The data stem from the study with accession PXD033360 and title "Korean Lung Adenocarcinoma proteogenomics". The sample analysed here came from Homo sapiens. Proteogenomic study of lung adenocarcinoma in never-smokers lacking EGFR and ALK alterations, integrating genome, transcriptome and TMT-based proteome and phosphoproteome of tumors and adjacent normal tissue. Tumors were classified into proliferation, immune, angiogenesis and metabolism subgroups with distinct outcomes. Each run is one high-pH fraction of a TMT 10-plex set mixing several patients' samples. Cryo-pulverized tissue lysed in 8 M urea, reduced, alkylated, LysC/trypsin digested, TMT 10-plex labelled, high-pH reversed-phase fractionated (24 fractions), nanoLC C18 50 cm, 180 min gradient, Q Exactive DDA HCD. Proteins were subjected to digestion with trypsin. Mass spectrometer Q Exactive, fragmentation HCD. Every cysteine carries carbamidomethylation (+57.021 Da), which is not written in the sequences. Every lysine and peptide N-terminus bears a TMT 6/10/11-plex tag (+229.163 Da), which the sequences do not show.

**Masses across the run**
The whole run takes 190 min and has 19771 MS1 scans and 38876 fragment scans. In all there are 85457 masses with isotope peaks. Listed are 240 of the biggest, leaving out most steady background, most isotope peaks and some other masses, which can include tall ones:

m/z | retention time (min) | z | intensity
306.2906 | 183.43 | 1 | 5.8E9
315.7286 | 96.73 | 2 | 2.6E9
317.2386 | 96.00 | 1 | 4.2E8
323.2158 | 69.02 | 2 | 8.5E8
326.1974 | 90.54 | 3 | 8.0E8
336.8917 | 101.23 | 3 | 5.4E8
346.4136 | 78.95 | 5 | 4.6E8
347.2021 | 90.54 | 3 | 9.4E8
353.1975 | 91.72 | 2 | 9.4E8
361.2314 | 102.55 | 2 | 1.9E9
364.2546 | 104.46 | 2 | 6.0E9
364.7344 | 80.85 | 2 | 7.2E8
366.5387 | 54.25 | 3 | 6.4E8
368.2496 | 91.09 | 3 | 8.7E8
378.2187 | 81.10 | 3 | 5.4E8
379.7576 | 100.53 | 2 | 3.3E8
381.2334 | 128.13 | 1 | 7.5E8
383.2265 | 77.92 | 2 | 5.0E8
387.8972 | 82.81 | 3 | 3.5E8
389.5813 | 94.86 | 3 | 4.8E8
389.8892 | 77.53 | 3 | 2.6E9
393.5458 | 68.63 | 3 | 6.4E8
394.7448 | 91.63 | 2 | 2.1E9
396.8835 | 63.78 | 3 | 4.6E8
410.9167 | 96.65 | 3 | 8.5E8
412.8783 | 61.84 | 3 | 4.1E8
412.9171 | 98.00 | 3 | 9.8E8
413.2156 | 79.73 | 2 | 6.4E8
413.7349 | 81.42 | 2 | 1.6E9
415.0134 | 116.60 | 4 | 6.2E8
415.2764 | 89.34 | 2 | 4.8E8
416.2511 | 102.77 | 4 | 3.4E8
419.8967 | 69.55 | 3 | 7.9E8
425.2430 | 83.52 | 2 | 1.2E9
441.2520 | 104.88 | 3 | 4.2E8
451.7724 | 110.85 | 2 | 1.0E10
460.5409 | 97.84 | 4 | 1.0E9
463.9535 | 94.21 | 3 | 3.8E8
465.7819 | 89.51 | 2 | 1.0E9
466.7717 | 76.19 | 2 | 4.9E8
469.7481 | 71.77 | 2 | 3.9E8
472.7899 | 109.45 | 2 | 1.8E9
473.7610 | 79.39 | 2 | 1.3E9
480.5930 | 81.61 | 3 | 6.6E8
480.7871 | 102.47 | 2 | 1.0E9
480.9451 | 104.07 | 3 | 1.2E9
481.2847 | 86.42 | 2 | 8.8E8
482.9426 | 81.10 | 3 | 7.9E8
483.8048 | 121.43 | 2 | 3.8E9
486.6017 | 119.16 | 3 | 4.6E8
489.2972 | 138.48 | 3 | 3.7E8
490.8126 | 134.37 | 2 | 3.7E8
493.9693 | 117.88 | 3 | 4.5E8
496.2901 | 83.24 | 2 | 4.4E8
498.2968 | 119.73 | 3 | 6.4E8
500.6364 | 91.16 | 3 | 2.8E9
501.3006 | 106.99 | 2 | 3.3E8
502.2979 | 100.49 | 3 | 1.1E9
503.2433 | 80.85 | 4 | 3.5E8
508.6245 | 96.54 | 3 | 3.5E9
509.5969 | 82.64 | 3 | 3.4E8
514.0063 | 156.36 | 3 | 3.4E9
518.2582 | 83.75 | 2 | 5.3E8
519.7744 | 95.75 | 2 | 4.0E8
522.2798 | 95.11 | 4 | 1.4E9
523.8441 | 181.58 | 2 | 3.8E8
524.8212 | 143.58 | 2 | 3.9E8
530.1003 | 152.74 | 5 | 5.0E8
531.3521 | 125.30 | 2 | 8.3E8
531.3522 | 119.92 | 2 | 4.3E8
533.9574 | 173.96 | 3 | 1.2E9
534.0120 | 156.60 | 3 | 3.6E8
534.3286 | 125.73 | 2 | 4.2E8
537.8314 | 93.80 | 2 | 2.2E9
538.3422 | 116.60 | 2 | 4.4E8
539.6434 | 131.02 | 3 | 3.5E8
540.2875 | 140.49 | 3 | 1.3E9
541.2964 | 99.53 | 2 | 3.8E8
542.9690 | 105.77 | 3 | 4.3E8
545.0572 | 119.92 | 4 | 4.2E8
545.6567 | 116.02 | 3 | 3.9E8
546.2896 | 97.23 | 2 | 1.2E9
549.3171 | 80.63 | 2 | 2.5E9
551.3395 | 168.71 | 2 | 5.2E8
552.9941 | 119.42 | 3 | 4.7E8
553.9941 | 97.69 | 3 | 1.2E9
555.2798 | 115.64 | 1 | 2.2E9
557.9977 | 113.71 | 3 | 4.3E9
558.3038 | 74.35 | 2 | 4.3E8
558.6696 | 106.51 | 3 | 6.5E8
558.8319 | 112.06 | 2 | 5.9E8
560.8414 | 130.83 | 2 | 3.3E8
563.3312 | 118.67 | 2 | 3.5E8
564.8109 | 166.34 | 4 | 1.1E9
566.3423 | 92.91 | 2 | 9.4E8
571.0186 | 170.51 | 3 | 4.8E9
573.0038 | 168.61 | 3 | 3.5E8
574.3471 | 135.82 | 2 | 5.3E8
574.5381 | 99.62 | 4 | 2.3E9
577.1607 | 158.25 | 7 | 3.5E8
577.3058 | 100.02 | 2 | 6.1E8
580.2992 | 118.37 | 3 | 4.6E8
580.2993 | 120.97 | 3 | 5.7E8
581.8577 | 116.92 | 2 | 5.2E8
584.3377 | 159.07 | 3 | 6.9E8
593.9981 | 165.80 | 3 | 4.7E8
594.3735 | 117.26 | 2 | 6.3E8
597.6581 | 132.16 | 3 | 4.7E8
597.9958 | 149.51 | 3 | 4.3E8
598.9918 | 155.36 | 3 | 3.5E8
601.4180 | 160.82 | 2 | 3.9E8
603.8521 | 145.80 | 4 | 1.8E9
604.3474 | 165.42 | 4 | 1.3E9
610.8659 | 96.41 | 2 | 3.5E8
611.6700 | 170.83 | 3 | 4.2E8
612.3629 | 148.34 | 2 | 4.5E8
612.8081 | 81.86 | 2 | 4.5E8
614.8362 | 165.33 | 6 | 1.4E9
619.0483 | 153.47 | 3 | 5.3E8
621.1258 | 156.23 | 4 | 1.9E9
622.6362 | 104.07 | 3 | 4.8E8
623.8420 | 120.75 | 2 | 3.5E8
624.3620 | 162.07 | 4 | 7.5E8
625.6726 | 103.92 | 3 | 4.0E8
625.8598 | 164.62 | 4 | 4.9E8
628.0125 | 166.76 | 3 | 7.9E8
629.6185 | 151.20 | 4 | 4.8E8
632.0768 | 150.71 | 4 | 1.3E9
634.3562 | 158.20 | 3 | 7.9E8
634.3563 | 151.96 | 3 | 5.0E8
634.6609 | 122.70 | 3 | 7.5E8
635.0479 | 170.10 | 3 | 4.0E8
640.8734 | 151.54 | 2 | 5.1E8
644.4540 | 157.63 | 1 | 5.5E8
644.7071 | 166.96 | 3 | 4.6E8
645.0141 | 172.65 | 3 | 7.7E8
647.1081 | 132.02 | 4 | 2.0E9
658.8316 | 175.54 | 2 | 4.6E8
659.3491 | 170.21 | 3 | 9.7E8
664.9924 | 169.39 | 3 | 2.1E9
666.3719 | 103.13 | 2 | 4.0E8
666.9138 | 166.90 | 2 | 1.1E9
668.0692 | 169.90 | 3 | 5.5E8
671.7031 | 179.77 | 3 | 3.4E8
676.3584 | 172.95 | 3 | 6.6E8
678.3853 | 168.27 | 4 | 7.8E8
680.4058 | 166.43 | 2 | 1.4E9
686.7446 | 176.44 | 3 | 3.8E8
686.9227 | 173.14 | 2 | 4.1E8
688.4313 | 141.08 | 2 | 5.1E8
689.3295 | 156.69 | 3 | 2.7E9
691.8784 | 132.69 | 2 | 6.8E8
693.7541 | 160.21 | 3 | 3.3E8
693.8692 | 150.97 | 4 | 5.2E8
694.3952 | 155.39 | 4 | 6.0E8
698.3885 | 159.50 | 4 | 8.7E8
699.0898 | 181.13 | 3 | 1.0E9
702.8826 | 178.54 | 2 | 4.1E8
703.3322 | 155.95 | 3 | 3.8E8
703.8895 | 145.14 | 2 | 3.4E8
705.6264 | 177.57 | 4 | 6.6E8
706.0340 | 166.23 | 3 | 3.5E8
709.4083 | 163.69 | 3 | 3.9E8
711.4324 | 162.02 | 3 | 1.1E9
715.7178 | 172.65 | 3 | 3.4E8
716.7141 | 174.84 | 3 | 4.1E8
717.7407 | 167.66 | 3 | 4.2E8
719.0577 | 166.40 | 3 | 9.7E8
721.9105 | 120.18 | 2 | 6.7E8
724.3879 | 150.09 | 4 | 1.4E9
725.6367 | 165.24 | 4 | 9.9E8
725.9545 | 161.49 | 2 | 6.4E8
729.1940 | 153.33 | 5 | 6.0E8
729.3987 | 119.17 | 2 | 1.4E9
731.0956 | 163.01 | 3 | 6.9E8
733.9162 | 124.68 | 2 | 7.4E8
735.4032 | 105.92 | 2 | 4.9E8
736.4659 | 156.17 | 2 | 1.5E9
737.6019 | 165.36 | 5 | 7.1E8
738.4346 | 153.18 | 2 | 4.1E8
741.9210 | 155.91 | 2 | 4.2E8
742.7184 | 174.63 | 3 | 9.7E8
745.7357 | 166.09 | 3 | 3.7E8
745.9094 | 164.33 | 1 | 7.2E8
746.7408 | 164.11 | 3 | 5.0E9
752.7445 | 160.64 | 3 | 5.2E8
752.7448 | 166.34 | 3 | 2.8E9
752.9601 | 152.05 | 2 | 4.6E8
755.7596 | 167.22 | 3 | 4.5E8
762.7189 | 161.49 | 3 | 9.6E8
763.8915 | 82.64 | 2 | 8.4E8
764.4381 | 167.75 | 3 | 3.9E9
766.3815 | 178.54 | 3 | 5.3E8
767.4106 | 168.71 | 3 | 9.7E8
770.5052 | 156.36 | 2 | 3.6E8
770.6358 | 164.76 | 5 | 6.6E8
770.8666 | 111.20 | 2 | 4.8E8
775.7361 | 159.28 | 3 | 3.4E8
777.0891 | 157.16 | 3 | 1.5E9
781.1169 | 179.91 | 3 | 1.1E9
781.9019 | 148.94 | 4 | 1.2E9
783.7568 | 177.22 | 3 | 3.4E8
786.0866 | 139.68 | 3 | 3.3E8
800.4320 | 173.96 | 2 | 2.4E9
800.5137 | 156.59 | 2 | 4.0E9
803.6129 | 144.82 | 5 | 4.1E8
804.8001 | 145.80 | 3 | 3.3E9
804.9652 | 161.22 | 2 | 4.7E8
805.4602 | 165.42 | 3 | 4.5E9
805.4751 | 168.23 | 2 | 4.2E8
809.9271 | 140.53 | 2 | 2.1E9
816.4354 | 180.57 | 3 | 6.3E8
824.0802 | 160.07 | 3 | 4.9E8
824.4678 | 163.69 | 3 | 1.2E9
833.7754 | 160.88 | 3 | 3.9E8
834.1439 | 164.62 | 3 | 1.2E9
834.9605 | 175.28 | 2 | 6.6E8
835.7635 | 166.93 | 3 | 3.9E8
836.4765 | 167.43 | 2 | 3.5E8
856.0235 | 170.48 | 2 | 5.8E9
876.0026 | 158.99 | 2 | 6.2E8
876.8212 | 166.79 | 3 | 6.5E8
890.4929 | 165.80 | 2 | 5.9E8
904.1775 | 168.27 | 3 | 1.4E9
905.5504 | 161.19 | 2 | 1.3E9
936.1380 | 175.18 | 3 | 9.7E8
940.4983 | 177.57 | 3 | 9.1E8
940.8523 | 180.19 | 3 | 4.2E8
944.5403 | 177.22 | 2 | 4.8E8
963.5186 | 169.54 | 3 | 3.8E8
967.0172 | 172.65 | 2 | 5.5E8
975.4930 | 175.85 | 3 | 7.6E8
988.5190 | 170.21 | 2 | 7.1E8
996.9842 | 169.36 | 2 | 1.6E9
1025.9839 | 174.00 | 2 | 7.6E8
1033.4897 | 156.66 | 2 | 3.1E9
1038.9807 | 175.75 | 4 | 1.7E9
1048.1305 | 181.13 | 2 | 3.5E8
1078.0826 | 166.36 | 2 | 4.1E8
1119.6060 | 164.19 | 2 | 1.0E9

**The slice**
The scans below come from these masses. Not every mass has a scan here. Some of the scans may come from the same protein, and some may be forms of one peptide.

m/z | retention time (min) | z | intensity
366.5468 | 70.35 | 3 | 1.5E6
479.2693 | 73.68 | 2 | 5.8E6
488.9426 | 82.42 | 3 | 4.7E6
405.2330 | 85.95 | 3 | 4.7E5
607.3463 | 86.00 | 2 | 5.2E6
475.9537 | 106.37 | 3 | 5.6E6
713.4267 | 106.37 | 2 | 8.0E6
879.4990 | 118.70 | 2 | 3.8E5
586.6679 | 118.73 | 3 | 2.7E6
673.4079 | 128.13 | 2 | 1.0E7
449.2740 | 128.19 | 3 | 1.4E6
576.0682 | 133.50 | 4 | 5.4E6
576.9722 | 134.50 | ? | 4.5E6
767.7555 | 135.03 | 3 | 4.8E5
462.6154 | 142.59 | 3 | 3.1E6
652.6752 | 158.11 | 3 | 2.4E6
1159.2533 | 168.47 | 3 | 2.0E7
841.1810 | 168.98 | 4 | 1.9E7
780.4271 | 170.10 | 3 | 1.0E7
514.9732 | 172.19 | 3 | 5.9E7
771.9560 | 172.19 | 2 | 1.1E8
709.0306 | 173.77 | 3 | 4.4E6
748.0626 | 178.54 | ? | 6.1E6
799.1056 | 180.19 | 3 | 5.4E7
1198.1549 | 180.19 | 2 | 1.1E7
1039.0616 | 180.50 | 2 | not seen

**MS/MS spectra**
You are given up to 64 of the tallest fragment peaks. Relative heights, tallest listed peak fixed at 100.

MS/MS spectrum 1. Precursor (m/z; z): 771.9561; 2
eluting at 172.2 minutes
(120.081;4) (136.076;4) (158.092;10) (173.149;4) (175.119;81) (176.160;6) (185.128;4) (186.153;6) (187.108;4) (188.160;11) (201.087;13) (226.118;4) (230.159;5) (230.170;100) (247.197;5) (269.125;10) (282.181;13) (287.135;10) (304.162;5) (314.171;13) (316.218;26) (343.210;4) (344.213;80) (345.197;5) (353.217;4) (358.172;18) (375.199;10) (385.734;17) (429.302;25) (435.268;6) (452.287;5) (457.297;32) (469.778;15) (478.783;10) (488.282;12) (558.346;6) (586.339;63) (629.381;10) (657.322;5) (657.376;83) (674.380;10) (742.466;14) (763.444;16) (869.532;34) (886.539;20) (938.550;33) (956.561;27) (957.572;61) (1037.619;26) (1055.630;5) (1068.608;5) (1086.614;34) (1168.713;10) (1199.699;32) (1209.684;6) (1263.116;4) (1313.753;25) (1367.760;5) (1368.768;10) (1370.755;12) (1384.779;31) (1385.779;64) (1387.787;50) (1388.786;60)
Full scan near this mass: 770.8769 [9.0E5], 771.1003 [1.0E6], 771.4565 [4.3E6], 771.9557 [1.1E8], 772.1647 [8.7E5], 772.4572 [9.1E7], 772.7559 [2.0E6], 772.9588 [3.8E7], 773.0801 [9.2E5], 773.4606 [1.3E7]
Call: NLEAIVSVIAER
Probability: 99%
What each peak is: y1 (175.119) | y2 (304.162) | y3 (375.199) | y4 (488.282) | y6 (674.380) | y8 (886.539) | y9 (957.572) | y10 (1086.614) | y11 (1199.699) | b1 (344.213) | b2 (457.297) | b3 (586.339) | b4 (657.376) | b6 (869.532) | b7 (956.561) | b8 (1055.630) | b9 (1168.713) | y1-NH3 (158.092) | y2-NH3 (287.135) | y3-NH3 (358.172) | y10-H2O (1068.608) | b7-H2O (938.550) | b8-H2O (1037.619) | a1 (316.218) | a2 (429.302) | a3 (558.346) | a4 (629.381) | prec-NH3 2+ (763.444) | int(AI) (185.128) | int(VS) (187.108) | int(EA) (201.087) | int(LEA) (314.171) | intact tag (230.170)

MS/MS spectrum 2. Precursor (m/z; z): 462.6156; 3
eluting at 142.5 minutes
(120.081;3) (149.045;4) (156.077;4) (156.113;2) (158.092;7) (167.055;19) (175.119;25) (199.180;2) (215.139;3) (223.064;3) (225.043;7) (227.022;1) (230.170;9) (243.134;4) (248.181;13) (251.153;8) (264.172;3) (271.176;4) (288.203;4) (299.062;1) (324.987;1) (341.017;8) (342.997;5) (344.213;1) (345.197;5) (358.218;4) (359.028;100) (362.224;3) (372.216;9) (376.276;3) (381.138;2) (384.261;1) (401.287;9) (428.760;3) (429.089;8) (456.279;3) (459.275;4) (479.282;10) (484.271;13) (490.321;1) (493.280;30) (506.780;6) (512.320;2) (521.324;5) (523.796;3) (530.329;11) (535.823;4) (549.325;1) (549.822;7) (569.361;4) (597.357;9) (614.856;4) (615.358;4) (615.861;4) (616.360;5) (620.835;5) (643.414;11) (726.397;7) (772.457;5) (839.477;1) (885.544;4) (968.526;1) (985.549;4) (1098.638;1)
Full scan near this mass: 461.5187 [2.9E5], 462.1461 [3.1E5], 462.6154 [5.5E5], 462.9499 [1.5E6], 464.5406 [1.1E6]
Call: DRLELELLR
Probability: 99%
What each peak is: y1 (175.119) | y2 (288.203) | y3 (401.287) | y4 (530.329) | y5 (643.414) | y6 (772.457) | y7 (885.544) | y8 2+ (521.324) | b1 (345.197) | b2 2+ (251.153) | b4 2+ (372.216) | b5 2+ (428.760) | b6 (985.549) | b6 2+ (493.280) | b7 (1098.638) | b7 2+ (549.822) | y1-NH3 (158.092) | y2-NH3 (271.176) | y3-NH3 (384.261) | y4-H2O (512.320) | b2-NH3 (484.271) | b3-NH3 (597.357) | b4-NH3 (726.397) | b5-NH3 (839.477) | b6-NH3 (968.526) | int(LE-CO) (215.139) | int(LE) (243.134) | intact tag (230.170)

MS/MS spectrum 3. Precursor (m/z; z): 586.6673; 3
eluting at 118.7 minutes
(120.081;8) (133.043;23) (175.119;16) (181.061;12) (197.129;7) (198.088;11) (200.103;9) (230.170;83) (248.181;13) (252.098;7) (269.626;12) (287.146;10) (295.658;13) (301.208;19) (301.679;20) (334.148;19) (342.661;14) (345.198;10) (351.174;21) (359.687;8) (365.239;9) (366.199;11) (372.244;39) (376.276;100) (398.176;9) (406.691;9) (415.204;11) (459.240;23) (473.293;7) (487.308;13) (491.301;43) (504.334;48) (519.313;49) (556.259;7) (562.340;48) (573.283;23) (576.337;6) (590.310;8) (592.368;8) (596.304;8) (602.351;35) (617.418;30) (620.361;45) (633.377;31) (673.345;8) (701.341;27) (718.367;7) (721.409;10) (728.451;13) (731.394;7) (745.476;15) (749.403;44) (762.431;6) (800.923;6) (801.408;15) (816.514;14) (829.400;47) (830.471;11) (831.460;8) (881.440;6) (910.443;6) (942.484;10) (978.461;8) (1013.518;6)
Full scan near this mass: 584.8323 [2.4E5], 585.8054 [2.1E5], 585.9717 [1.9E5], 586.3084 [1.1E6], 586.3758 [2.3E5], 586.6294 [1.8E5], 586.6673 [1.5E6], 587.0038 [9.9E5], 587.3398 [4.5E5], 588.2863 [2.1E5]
Call: N(+0.98)NNQQLAQLQK
Probability: 95%
Other possibilities: NN(+0.98)NQQLAQLQK (prob. 5%)
These differ only in where the modification sits.
What each peak is for the leading candidate: y1 (376.276) | y2 (504.334) | y3 (617.418) | y4 (745.476) | y5 (816.514) | b1 (345.198) | b2 (459.240) | b3 (573.283) | b4 (701.341) | b5 (829.400) | b6 (942.484) | b7 (1013.518) | y2-NH3 (487.308) | y4-NH3 (728.451) | b3-NH3 (556.259) | a4 (673.345) | a5 (801.408) | intact tag (230.170)

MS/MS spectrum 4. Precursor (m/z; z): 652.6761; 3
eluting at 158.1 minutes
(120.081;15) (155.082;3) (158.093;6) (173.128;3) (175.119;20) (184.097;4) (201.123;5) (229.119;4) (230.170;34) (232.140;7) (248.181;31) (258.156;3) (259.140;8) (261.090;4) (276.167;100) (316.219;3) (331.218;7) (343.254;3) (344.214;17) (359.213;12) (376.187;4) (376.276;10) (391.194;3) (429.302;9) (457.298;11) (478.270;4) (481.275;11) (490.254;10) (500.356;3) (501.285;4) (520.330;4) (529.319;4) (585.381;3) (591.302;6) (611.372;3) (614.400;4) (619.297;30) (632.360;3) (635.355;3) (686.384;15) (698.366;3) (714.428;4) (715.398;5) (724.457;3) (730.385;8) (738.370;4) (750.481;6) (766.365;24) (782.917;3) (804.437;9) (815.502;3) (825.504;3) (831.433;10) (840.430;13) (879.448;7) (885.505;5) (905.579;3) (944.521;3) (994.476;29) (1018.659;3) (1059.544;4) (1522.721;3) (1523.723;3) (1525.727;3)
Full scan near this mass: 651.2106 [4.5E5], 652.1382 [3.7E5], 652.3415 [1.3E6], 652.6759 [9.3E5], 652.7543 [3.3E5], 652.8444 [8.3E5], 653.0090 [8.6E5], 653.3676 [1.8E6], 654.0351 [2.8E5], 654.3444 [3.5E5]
Call: EMEFLDITSIRDTR via the M+1 peak
Probability: 99%
What each peak is: y1 (175.119) | y2 (276.167) | y3 (391.194) | y8 2+ (481.275) | b1 (359.213) | b2 (490.254) | b3 (619.297) | b4 (766.365) | b5 (879.448) | b6 (994.476) | b11 2+ (782.917) | b12 2+ (840.430) | y1-NH3 (158.093) | y2-H2O (258.156) | y2-NH3 (259.140) | y6-NH3 (730.385) | y7-NH3 (831.433) | y8-NH3 (944.521) | y9-NH3 (1059.544) | a1 (331.218) | a3 (591.302) | a4 (738.370) | int(SI-CO) (173.128) | int(SI) (201.123) | int(LD) (229.119) | int(ME) (261.090) | int(FLD) (376.187) | Imm-F (120.081) | intact tag (230.170)

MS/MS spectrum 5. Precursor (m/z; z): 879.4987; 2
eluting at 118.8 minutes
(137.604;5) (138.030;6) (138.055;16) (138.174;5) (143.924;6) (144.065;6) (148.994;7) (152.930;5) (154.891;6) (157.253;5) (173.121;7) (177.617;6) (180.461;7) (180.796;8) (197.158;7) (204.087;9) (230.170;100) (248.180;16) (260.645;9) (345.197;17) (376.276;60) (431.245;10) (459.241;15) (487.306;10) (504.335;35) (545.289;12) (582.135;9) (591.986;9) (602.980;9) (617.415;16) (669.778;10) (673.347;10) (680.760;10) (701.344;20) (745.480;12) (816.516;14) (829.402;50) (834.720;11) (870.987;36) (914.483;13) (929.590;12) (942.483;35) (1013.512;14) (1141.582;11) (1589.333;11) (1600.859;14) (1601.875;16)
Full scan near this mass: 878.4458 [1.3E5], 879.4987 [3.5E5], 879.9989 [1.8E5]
Same neutral mass as scan 3, at another charge and at about the same time. Recurring here: that scan's b5, b6, b7, y1, y2, y3, y4 and y5.
Call: N(+0.98)NNQQLAQLQK
Probability: 99%
What each peak is: y1 (376.276) | y2 (504.335) | y3 (617.415) | y4 (745.480) | y5 (816.516) | y6 (929.590) | b1 (345.197) | b2 (459.241) | b4 (701.344) | b5 (829.402) | b6 (942.483) | b7 (1013.512) | b8 (1141.582) | y2-NH3 (487.306) | a2 (431.245) | a3 (545.289) | a4 (673.347) | prec-NH3 2+ (870.987) | intact tag (230.170)

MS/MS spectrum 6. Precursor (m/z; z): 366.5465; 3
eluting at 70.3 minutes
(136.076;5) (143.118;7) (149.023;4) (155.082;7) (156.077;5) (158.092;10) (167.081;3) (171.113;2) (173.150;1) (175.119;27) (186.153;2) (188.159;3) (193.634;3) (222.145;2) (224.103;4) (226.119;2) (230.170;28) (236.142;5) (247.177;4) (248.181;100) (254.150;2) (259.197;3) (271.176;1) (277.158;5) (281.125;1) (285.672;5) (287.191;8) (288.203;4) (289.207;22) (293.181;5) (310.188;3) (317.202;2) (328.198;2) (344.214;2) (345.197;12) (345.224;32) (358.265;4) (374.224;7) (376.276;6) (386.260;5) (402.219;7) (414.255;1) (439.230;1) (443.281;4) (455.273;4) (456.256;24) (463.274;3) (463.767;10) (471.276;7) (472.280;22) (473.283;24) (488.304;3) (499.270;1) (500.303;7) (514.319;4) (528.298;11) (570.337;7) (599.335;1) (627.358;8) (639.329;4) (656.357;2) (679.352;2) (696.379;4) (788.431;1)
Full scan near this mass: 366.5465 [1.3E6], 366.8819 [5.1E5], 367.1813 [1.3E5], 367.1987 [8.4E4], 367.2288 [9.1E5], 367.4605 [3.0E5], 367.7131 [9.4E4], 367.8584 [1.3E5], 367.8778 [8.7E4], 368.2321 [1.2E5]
Call: GPSGPQGIR
Probability: 99%
What each peak is: y1 (175.119) | y2 (288.203) | y3 (345.224) | y4 (473.283) | y5 (570.337) | y5 2+ (285.672) | y6 (627.358) | b1 (287.191) | b3 (471.276) | b4 (528.298) | y1-NH3 (158.092) | y2-NH3 (271.176) | y3-NH3 (328.198) | y4-H2O (455.273) | y4-NH3 (456.256) | y5-NH3 2+ (277.158) | y7-H2O (696.379) | a1 (259.197) | a3 (443.281) | a4 (500.303) | intact tag (230.170)

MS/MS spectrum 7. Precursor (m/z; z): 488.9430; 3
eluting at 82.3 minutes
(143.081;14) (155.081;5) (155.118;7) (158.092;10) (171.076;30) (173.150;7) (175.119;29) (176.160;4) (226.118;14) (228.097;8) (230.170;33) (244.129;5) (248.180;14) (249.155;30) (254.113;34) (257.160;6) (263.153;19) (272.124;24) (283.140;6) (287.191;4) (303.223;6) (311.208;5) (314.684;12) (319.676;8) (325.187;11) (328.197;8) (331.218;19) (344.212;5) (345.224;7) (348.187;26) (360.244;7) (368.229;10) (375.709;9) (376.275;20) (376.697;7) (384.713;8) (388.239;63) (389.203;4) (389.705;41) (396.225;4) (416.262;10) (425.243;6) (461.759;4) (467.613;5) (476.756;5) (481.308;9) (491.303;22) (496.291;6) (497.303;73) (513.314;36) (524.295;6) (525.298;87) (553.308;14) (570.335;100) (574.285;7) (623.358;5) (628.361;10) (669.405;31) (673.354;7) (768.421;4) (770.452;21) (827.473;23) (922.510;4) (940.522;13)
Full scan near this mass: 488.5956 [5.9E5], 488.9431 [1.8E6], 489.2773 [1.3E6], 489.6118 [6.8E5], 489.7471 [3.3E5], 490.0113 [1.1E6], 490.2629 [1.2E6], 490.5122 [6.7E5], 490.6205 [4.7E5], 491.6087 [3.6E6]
Call: TGHP(+15.99)GTVGPAGIR
Probability: 90%
What each peak is: y1 (175.119) | y3 (345.224) | y4 (416.262) | y5 (513.314) | y5 2+ (257.160) | y6 (570.335) | y7 (669.405) | y8 (770.452) | y9 (827.473) | y10 (940.522) | b1 (331.218) | b2 (388.239) | b3 (525.298) | b3 2+ (263.153) | b4 2+ (319.676) | b5 2+ (348.187) | b8 2+ (476.756) | y1-NH3 (158.092) | y3-NH3 (328.197) | y5-NH3 (496.291) | y6-NH3 (553.308) | y10-H2O (922.510) | y10-H2O 2+ (461.759) | b6-H2O 2+ (389.705) | a1 (303.223) | a2 (360.244) | a3 (497.303) | int(P(+15.99)G-CO) (143.081) | int(GP) (155.081) | int(P(+15.99)G) (171.076) | int(GPA) (226.118) | int(P(+15.99)GT-H2O) (254.113) | int(P(+15.99)GT) (272.124) | int(GPAG) (283.140) | int(VGPA) (325.187) | intact tag (230.170)

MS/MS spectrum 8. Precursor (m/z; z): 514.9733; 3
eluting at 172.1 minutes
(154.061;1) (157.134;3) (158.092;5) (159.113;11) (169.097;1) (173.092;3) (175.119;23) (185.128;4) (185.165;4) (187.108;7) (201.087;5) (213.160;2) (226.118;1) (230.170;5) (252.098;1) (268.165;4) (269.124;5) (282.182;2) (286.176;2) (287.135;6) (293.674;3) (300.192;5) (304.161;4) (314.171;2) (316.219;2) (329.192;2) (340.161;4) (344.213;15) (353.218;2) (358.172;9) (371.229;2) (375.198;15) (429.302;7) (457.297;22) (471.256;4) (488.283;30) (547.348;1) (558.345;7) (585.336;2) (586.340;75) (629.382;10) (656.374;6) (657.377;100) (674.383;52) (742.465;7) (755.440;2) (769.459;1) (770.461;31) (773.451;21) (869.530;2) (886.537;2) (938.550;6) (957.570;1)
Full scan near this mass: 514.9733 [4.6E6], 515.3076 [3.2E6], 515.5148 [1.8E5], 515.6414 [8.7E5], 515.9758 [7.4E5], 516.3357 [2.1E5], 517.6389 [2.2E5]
The same neutral mass as scan 1, at another charge and at about the same time. The peaks in common include that scan's b6, y1, y2, y3, y4, y6, y8 and y9.
Call: NLEAIVSVIAER
Probability: 99%
What each peak is: y1 (175.119) | y2 (304.161) | y3 (375.198) | y4 (488.283) | y6 (674.383) | y7 (773.451) | y8 (886.537) | y9 (957.570) | b1 (344.213) | b2 (457.297) | b3 (586.340) | b4 (657.377) | b5 (770.461) | b6 (869.530) | y1-NH3 (158.092) | y2-NH3 (287.135) | y3-NH3 (358.172) | y4-NH3 (471.256) | y6-H2O (656.374) | y7-H2O (755.440) | b7-H2O (938.550) | a1 (316.219) | a2 (429.302) | a3 (558.345) | a4 (629.382) | a5 (742.465) | int(AI-CO) (157.134) | int(VS-CO) (159.113) | int(VS-H2O) (169.097) | int(EA-CO) (173.092) | int(AI) (185.128) | int(IV-CO) (185.165) | int(VS) (187.108) | int(EA) (201.087) | int(IV) (213.160) | int(VSV-H2O) (268.165) | int(IVS-H2O) (282.182) | int(VSV) (286.176) | int(IVS) (300.192) | int(LEA) (314.171) | int(AIVS) (371.229) | intact tag (230.170)

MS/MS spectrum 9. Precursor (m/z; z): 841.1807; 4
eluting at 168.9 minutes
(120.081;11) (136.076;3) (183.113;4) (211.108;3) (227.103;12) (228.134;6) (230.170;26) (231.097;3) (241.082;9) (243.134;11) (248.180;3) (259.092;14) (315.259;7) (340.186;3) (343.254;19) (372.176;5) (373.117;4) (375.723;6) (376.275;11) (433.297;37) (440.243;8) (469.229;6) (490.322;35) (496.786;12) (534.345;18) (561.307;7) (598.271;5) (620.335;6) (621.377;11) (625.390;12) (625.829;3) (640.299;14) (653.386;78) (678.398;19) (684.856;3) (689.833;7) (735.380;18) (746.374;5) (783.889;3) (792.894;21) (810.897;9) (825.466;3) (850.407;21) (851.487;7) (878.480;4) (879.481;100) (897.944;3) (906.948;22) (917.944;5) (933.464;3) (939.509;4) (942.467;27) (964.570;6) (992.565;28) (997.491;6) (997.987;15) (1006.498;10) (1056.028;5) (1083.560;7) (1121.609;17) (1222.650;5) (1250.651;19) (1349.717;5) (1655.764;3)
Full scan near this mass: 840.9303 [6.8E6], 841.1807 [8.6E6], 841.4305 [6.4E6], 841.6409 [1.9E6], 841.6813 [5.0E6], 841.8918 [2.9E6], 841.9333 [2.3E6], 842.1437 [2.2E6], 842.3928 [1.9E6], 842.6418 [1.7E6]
Call: IFYPEIEEVQALDDTERGSGGFGSTGK via the M+1 peak
Probability: 99%
What each peak is: y1 (376.275) | y2 (433.297) | y3 (534.345) | y4 (621.377) | y5 (678.398) | y6 (825.466) | y8 (939.509) | y10 (1083.560) | y11 2+ (620.335) | y12 2+ (684.856) | y13 2+ (735.380) | y14 2+ (792.894) | y15 2+ (850.407) | y16 2+ (906.948) | y17 2+ (942.467) | y18 2+ (1006.498) | y19 2+ (1056.028) | b1 (343.254) | b2 (490.322) | b3 (653.386) | b5 (879.481) | b6 (992.565) | b7 (1121.609) | b8 (1250.651) | b9 (1349.717) | y14-H2O 2+ (783.889) | y16-H2O 2+ (897.944) | y17-H2O 2+ (933.464) | y18-H2O 2+ (997.491) | y18-NH3 2+ (997.987) | a1 (315.259) | a3 (625.390) | a5 (851.487) | a6 (964.570) | a8 (1222.650) | int(PE) (227.103) | int(VQ) (228.134) | int(TE) (231.097) | int(EE-H2O) (241.082) | int(EI) (243.134) | int(EE) (259.092) | int(PEI) (340.186) | int(EIE) (372.176) | int(PEIE) (469.229) | int(PEIEE) (598.271) | Imm-F (120.081) | Imm-Y (136.076) | intact tag (230.170)

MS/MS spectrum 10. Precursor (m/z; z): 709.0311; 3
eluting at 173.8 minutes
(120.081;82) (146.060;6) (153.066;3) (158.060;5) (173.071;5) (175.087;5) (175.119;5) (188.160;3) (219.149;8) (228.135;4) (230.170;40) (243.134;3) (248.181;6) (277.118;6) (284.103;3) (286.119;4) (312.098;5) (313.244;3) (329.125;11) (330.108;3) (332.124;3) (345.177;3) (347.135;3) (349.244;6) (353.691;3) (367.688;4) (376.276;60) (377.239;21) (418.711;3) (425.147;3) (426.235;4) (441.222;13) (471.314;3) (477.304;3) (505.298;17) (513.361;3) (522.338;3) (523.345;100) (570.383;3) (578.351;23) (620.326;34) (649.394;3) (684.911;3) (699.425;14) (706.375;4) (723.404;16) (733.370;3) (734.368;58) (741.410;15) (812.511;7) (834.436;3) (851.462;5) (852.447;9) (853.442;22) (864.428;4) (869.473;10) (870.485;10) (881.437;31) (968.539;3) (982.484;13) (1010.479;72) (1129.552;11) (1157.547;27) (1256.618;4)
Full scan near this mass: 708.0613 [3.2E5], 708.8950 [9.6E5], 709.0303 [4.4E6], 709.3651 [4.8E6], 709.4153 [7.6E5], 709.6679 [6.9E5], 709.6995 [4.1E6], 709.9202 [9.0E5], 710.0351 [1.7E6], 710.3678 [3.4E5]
Call: FQDNFEFVQW(+31.99)FK
Probability: 90%
What each peak is: y1 (376.276) | y2 (523.345) | y3 (741.410) | y4 (869.473) | y5 (968.539) | b1 (377.239) | b2 (505.298) | b3 (620.326) | b4 (734.368) | b5 (881.437) | b6 (1010.479) | b7 (1157.547) | b8 (1256.618) | y3-H2O (723.404) | y4-H2O (851.462) | y4-NH3 (852.447) | a1 (349.244) | a2 (477.304) | a4 (706.375) | a5 (853.442) | a6 (982.484) | a7 (1129.552) | int(VQ) (228.135) | int(FE) (277.118) | int(QW(+31.99)) (347.135) | Imm-F (120.081) | intact tag (230.170)

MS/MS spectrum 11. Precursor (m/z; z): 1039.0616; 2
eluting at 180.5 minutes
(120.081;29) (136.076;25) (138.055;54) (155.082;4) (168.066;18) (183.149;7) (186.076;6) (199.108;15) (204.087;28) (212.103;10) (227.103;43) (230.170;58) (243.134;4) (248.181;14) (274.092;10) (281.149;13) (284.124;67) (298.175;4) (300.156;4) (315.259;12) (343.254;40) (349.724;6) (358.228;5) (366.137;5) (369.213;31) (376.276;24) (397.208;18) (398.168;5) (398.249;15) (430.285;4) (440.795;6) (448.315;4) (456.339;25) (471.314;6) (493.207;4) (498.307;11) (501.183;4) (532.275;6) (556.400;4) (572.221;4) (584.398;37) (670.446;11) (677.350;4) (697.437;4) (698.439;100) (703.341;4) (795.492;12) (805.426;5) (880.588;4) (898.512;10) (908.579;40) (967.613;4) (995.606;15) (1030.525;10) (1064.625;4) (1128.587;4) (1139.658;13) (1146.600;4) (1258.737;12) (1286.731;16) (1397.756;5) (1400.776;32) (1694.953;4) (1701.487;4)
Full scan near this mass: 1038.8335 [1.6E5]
Call: ILQNPISSGFNPEGIYV
Probability: 99%
What each peak is: y2 (281.149) | y6 (677.350) | b1 (343.254) | b2 (456.339) | b3 (584.398) | b4 (698.439) | b5 (795.492) | b6 (908.579) | b7 (995.606) | b9 (1139.658) | b10 (1286.731) | b11 (1400.776) | b8-H2O (1064.625) | a1 (315.259) | a3 (556.400) | a4 (670.446) | a6 (880.588) | a7 (967.613) | a10 (1258.737) | int(PE-CO) (199.108) | int(NP) (212.103) | int(PE) (227.103) | int(PEG) (284.124) | int(PIS) (298.175) | int(EGI) (300.156) | int(PEGI) (397.208) | int(NPEG) (398.168) | Imm-F (120.081) | Imm-Y (136.076) | intact tag (230.170)

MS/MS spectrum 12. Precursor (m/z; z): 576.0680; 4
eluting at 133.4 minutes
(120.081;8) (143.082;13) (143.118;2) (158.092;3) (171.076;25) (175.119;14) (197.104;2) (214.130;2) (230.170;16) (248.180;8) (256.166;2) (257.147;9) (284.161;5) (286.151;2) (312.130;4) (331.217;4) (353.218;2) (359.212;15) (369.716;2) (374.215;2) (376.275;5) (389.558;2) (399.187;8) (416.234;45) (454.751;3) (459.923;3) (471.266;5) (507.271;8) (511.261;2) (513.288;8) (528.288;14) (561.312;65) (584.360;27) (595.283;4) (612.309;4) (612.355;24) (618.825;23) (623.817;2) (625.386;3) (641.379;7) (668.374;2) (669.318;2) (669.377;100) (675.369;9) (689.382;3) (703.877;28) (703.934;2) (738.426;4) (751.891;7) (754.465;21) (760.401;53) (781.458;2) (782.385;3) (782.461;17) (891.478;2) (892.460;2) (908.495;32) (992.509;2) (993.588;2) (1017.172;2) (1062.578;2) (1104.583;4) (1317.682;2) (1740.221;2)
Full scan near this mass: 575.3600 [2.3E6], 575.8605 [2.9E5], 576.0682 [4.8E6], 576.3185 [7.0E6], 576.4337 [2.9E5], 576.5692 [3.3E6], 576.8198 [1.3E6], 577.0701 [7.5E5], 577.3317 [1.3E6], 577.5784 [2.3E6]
Call: EGPVGLP(+15.99)GIDGRP(+15.99)GPIGPAGAR
Probability: 75%
What each peak is: y1 (175.119) | y4 (374.215) | y5 (471.266) | y6 (528.288) | y8 (738.426) | y8 2+ (369.716) | y10 (908.495) | y10 2+ (454.751) | y12 2+ (561.312) | y13 2+ (618.825) | y14 2+ (675.369) | y15 2+ (703.877) | y16 2+ (760.401) | y16 3+ (507.271) | b1 (359.212) | b2 (416.234) | b3 (513.288) | b4 (612.355) | b5 (669.377) | b6 (782.461) | y1-NH3 (158.092) | y3-NH3 (286.151) | y6-NH3 (511.261) | y12-NH3 (1104.583) | y16-NH3 2+ (751.891) | a1 (331.217) | a4 (584.360) | a5 (641.379) | a6 (754.465) | int(P(+15.99)G-CO) (143.082) | int(P(+15.99)G) (171.076) | int(GR) (214.130) | int(GLP(+15.99)) (284.161) | int(P(+15.99)GID) (399.187) | int(P(+15.99)GIDGR) (612.309) | intact tag (230.170)

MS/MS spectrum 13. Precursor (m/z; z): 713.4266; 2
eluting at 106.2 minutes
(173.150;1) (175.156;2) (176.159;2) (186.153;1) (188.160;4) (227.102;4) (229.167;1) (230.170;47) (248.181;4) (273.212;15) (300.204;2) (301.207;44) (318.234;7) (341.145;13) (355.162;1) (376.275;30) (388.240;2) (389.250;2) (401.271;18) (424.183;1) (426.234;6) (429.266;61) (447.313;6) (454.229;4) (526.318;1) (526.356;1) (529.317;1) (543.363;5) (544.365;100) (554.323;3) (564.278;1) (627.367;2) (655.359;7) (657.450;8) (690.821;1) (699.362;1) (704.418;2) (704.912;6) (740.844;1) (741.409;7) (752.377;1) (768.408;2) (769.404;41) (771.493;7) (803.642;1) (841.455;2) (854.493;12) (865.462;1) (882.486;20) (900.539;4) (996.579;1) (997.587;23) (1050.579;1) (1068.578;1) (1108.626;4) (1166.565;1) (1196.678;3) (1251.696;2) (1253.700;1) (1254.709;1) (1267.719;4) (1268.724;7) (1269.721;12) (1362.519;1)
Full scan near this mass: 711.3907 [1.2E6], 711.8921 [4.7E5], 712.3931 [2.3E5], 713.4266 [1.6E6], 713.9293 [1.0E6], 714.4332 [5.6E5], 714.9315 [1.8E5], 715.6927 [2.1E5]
Call: AQPENIPAK
Probability: 99%
What each peak is: y1 (376.275) | y2 (447.313) | y3 (544.365) | y4 (657.450) | y5 (771.493) | y6 (900.539) | y7 (997.587) | b1 (301.207) | b2 (429.266) | b3 (526.318) | b4 (655.359) | b5 (769.404) | b6 (882.486) | b8 (1050.579) | y3-H2O (526.356) | y8-NH3 (1108.626) | y8-H2O 2+ (554.323) | b5-NH3 (752.377) | b6-NH3 (865.462) | a1 (273.212) | a2 (401.271) | a4 (627.367) | a5 (741.409) | a6 (854.493) | prec-H2O 2+ (704.418) | prec-NH3 2+ (704.912) | int(PE) (227.102) | int(PEN) (341.145) | int(QPE) (355.162) | int(PENI) (454.229) | intact tag (230.170)

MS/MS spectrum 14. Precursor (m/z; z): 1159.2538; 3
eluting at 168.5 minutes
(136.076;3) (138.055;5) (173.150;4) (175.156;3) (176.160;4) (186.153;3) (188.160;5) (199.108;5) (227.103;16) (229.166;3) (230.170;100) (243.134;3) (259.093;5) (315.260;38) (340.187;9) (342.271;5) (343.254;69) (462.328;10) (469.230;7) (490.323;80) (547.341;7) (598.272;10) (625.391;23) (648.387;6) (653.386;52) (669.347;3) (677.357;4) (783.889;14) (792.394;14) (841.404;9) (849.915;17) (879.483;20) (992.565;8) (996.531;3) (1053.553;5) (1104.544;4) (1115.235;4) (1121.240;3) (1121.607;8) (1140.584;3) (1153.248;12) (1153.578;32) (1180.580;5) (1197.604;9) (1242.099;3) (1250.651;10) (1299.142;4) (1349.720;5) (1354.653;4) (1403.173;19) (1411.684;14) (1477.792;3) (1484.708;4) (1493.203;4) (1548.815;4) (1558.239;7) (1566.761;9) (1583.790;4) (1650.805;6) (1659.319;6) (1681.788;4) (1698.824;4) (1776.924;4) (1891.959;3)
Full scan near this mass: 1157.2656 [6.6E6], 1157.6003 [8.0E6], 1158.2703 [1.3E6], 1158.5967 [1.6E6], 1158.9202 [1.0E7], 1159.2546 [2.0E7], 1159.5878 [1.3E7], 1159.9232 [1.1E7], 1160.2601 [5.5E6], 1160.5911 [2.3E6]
Call: IFYPEIEEVQALDDTERGSGGFGSTGKN via the M+1 peak
Probability: 98%
What each peak is: y3 (547.341) | y4 (648.387) | y8 (996.531) | y9 (1053.553) | y10 (1140.584) | y11 (1197.604) | y12 2+ (677.357) | y14 (1583.790) | y15 (1698.824) | y15 2+ (849.915) | y22 2+ (1242.099) | y25 2+ (1411.684) | y27 2+ (1566.761) | b1 (343.254) | b2 (490.323) | b3 (653.386) | b5 (879.483) | b6 (992.565) | b7 (1121.607) | b8 (1250.651) | b9 (1349.720) | b11 (1548.815) | b13 (1776.924) | b14 (1891.959) | y11-NH3 (1180.580) | y14-NH3 2+ (783.889) | y15-NH3 (1681.788) | y15-NH3 2+ (841.404) | y20-NH3 2+ (1104.544) | y24-NH3 2+ (1354.653) | y25-NH3 2+ (1403.173) | y27-NH3 2+ (1558.239) | b26-NH3 2+ (1484.708) | a1 (315.260) | a2 (462.328) | a3 (625.391) | prec-NH3 3+ (1153.248) | int(PE-CO) (199.108) | int(PE) (227.103) | int(EI) (243.134) | int(EE) (259.093) | int(PEI) (340.187) | int(PEIE) (469.230) | int(PEIEE) (598.272) | Imm-Y (136.076) | intact tag (230.170) | prec-NH3 3+ isotope (1153.578)

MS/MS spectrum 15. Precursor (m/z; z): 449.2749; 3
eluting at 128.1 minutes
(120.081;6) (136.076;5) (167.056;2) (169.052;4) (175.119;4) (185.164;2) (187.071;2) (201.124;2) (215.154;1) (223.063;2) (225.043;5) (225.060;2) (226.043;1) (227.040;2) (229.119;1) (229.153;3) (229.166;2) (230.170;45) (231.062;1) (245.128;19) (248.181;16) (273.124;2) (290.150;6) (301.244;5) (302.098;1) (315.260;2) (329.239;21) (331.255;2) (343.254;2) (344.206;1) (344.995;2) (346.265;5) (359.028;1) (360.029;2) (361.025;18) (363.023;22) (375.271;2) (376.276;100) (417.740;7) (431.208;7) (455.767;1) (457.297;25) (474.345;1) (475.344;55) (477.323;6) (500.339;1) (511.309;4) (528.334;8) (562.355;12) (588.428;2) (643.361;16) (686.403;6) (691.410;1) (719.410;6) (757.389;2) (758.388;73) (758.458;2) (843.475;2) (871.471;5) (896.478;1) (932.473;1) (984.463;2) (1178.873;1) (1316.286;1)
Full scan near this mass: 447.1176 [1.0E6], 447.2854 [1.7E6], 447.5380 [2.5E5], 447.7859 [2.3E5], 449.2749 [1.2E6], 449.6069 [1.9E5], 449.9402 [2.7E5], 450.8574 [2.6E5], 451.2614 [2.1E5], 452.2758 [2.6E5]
Call: VQADDLVK
Probability: 99%
What each peak is: y1 (376.276) | y2 (475.344) | y3 (588.428) | b1 (329.239) | b2 (457.297) | b3 (528.334) | b4 (643.361) | b5 (758.388) | b6 (871.471) | b3-NH3 (511.309) | a1 (301.244) | a3 (500.339) | a6 (843.475) | int(AD) (187.071) | int(DL-CO) (201.124) | int(DL) (229.119) | int(DD) (231.062) | int(ADD) (302.098) | intact tag (230.170)

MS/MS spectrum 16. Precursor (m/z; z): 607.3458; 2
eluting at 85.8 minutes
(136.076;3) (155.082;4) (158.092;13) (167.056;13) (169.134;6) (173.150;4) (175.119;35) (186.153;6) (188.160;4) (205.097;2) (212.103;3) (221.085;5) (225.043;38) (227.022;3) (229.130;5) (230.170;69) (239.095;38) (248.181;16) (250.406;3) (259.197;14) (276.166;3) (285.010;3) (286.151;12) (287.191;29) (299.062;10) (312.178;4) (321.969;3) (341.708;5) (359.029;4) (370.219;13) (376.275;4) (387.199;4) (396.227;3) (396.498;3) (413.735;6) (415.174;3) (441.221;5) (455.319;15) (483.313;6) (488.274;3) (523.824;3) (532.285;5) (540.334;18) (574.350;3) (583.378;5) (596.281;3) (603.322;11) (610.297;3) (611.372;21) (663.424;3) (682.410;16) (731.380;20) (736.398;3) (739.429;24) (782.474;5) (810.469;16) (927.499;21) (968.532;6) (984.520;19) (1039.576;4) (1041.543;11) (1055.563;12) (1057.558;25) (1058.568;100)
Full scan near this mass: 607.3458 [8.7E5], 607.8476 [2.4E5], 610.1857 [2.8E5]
Call: GPVGAAGATGAR
Probability: 99%
What each peak is: y1 (175.119) | y6 (532.285) | y7 (603.322) | y9 (731.380) | y11 (927.499) | b1 (287.191) | b3 (483.313) | b4 (540.334) | b5 (611.372) | b6 (682.410) | b7 (739.429) | b8 (810.469) | b10 (968.532) | b11 (1039.576) | y1-NH3 (158.092) | y2-NH3 (229.130) | y3-NH3 (286.151) | y4-NH3 (387.199) | a1 (259.197) | a3 (455.319) | a5 (583.378) | a8 (782.474) | int(PVGAA) (396.227) | intact tag (230.170)

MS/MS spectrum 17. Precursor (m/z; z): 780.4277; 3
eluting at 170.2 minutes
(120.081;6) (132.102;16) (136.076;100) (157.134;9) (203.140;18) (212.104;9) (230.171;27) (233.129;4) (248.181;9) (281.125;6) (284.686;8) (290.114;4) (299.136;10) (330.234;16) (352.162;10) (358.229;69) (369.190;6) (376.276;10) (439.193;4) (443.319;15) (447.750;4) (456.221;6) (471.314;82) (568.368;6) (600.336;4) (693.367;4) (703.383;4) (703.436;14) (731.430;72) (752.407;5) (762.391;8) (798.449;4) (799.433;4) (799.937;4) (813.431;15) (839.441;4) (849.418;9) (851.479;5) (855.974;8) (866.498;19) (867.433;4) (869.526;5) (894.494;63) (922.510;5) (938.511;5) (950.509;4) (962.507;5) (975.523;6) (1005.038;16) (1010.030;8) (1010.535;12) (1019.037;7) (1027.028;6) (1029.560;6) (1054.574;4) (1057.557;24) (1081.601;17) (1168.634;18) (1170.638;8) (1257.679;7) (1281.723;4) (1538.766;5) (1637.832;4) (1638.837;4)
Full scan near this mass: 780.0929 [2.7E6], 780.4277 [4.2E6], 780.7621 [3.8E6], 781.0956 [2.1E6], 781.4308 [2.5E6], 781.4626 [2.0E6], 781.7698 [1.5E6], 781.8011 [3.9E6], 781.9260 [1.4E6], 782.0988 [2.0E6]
Call: QLPYYYLSPDRIPNSVAI via the M+1 peak
Probability: 99%
What each peak is: y1 (132.102) | y2 (203.140) | y6 (600.336) | y8 (869.526) | y10 (1081.601) | y11 (1168.634) | y12 (1281.723) | b1 (358.229) | b2 (471.314) | b3 (568.368) | b4 (731.430) | b5 (894.494) | b6 (1057.557) | b7 (1170.638) | b8 (1257.679) | b11 2+ (813.431) | b14 2+ (975.523) | b15 2+ (1019.037) | b15-H2O 2+ (1010.030) | a1 (330.234) | a2 (443.319) | a4 (703.436) | a5 (866.498) | a6 (1029.560) | int(PN) (212.104) | int(PNS-H2O) (281.125) | int(PNS) (299.136) | int(PDR) (369.190) | int(SPDR) (456.221) | int(PDRIPN) (693.367) | Imm-Y (136.076) | intact tag (230.171) | b15-H2O 2+ isotope (1010.535)

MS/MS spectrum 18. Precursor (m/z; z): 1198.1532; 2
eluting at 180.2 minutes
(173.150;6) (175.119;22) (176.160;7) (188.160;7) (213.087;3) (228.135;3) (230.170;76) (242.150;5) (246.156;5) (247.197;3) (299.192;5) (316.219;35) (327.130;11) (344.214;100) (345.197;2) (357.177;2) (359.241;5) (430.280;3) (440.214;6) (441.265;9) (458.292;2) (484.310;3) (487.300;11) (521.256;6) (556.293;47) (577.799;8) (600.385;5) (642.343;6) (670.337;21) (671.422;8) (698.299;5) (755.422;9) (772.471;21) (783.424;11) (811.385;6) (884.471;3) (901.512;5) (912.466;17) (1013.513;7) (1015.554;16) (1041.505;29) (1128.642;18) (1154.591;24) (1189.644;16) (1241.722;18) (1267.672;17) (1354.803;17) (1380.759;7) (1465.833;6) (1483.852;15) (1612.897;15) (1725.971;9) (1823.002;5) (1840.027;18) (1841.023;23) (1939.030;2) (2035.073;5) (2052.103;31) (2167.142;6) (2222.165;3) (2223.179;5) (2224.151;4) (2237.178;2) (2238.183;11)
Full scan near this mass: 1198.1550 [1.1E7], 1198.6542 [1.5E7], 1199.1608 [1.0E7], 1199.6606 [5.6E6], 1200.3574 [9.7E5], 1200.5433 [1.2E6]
Call: NPDNLEELLLNETALGALAR
Probability: 99%
What each peak is: y1 (175.119) | y2 (246.156) | y3 (359.241) | y4 (430.280) | y5 (487.300) | y6 (600.385) | y7 (671.422) | y8 (772.471) | y9 (901.512) | y10 (1015.554) | y11 (1128.642) | y12 (1241.722) | y13 (1354.803) | y14 (1483.852) | y15 (1612.897) | y16 (1725.971) | y17 (1840.027) | y19 (2052.103) | b1 (344.214) | b2 (441.265) | b3 (556.293) | b4 (670.337) | b5 (783.424) | b6 (912.466) | b7 (1041.505) | b8 (1154.591) | b9 (1267.672) | b10 (1380.759) | y14-H2O (1465.833) | y17-NH3 (1823.002) | y19-NH3 (2035.073) | a1 (316.219) | a4 (642.343) | a5 (755.422) | a6 (884.471) | a7 (1013.513) | prec-NH3 2+ (1189.644) | int(PD) (213.087) | int(NL) (228.135) | int(ALG) (242.150) | int(PDN) (327.130) | int(NLE) (357.177) | int(PDNL) (440.214) | int(PDNLEE) (698.299) | intact tag (230.170) | y17 isotope (1841.023)

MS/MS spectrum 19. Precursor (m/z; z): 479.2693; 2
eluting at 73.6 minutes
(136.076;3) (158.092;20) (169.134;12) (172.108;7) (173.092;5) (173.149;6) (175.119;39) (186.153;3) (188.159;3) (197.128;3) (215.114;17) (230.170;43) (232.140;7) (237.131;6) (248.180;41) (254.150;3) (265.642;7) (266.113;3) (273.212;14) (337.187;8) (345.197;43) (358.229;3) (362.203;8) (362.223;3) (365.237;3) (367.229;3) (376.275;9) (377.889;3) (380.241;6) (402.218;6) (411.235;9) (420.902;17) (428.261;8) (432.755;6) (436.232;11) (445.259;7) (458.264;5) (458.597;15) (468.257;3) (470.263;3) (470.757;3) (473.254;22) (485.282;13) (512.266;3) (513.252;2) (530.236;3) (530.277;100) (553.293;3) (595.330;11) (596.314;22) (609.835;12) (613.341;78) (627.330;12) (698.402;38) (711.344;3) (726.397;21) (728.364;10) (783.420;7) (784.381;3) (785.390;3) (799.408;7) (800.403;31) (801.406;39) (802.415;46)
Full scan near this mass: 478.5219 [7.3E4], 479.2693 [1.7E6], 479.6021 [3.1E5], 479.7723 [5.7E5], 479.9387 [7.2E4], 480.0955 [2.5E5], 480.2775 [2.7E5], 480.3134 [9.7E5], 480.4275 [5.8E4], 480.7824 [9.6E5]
Call: DQGPVGR
Probability: 99%
What each peak is: y1 (175.119) | y2 (232.140) | y4 (428.261) | y5 (485.282) | y6 (613.341) | b1 (345.197) | b2 (473.254) | b3 (530.277) | b4 (627.330) | b5 (726.397) | b6 (783.420) | y1-NH3 (158.092) | y2-NH3 (215.114) | y4-NH3 (411.235) | y5-NH3 (468.257) | y6-NH3 (596.314) | b3-H2O (512.266) | b3-NH3 (513.252) | a2 (445.259) | a5 (698.402) | prec-H2O 2+ (470.263) | prec-NH3 2+ (470.757) | int(PV-CO) (169.134) | int(PV) (197.128) | int(GPV) (254.150) | intact tag (230.170)

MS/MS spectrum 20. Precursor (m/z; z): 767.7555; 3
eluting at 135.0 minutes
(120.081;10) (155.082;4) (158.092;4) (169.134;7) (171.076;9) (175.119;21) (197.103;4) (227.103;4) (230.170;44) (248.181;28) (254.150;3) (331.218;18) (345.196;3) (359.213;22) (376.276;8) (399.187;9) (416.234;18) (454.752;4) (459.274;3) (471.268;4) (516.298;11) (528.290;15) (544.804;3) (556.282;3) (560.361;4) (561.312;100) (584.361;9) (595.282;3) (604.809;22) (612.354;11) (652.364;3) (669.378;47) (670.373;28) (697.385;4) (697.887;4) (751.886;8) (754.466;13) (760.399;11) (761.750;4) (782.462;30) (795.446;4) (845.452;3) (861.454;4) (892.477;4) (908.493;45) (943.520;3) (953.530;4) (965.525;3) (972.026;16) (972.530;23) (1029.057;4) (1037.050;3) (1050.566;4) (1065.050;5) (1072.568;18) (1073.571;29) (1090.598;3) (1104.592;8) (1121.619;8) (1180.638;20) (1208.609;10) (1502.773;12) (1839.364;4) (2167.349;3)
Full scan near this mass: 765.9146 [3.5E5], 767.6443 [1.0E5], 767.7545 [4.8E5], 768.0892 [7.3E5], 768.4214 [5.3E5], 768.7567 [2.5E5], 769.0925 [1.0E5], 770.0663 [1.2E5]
Call: EGPVGLP(+15.99)GIDGRP(+15.99)GPIGPAGAR
Probability: 70%
What each peak is: y1 (175.119) | y5 (471.268) | y6 (528.290) | y9 (795.446) | y10 (908.493) | y10 2+ (454.752) | y12 (1121.619) | y12 2+ (561.312) | y16 2+ (760.399) | y18 2+ (845.452) | y20 2+ (943.520) | y21 2+ (972.026) | b1 (359.213) | b2 (416.234) | b4 (612.354) | b5 (669.378) | b6 (782.462) | b10 (1180.638) | b12 2+ (697.385) | y1-NH3 (158.092) | y12-NH3 (1104.592) | y16-NH3 (1502.773) | y16-NH3 2+ (751.886) | a1 (331.218) | a4 (584.361) | a6 (754.466) | prec-H2O 3+ (761.750) | int(GP) (155.082) | int(P(+15.99)G) (171.076) | int(GPV) (254.150) | int(P(+15.99)GID) (399.187) | intact tag (230.170) | b12 2+ isotope (697.887) | y21 2+ isotope (972.530)

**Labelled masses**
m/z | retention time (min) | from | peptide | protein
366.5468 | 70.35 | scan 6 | GPSGPQGIR | COL1A2
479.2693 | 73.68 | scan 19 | DQGPVGR | COL1A2
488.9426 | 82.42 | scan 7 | TGHP(+15.99)GTVGPAGIR | COL1A2
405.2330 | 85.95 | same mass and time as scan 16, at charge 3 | GPVGAAGATGAR | COL1A2
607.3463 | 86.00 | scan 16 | GPVGAAGATGAR | COL1A2
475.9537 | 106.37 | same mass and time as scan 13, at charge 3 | AQPENIPAK | COL1A2
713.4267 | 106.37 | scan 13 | AQPENIPAK | COL1A2
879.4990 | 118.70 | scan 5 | N(+0.98)NNQQLAQLQK | NCKAP1
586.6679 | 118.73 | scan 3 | N(+0.98)NNQQLAQLQK (site uncertain) | NCKAP1
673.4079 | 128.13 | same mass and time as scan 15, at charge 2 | VQADDLVK | P3H1
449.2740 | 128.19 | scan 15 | VQADDLVK | P3H1
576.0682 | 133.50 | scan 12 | EGPVGLP(+15.99)GIDGRP(+15.99)GPIGPAGAR (uncertain) | COL1A2, if the peptide is right
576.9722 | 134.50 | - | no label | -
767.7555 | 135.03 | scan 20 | EGPVGLP(+15.99)GIDGRP(+15.99)GPIGPAGAR (uncertain) | COL1A2, if the peptide is right
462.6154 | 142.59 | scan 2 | DRLELELLR | PLCB2
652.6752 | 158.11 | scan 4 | EMEFLDITSIRDTR via the M+1 peak | PLCB2
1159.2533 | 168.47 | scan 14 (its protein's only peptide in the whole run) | IFYPEIEEVQALDDTERGSGGFGSTGKN via the M+1 peak | DUT (rests on one peptide)
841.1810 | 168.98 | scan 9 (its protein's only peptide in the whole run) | IFYPEIEEVQALDDTERGSGGFGSTGK via the M+1 peak | DUT (rests on one peptide)
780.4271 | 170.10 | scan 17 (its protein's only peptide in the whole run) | QLPYYYLSPDRIPNSVAI via the M+1 peak | ALOX5 (rests on one peptide)
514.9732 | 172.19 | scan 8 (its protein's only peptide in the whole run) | NLEAIVSVIAER | ALOX5 (rests on one peptide)
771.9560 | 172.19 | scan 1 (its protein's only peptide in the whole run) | NLEAIVSVIAER | ALOX5 (rests on one peptide)
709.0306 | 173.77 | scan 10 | FQDNFEFVQW(+31.99)FK | MAPRE1
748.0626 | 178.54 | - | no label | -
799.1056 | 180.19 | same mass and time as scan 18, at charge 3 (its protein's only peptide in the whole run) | NPDNLEELLLNETALGALAR | KIFAP3 (rests on one peptide)
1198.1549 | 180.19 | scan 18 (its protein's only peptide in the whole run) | NPDNLEELLLNETALGALAR | KIFAP3 (rests on one peptide)
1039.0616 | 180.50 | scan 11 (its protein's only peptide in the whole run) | ILQNPISSGFNPEGIYV | RASSF8 (rests on one peptide)

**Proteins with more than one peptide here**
- Scans 1, 8 and 17: 2 peptides of Polyunsaturated fatty acid 5-lipoxygenase (ALOX5, P09917). These scans cover residues 641-652 and 657-674 of its 674 residues.
- Scans 2 and 4: 2 peptides of 1-phosphatidylinositol 4,5-bisphosphate phosphodiesterase beta-2 (PLCB2, Q00722). These scans cover residues 55-68 and 985-993 of its 1185 residues.
- Scans 6, 7, 13, 16 and 19: 5 peptides of Collagen alpha-2(I) chain (COL1A2, P08123). These scans cover residues 331-342, 824-830, 997-1005, 1068-1080 and 1206-1214 of its 1366 residues. Scans 12 and 20 may belong here too.
- Scans 9 and 14: 2 peptides of Deoxyuridine 5'-triphosphate nucleotidohydrolase, mitochondrial (DUT, P33316). These scans cover residues 225-252 of its 252 residues.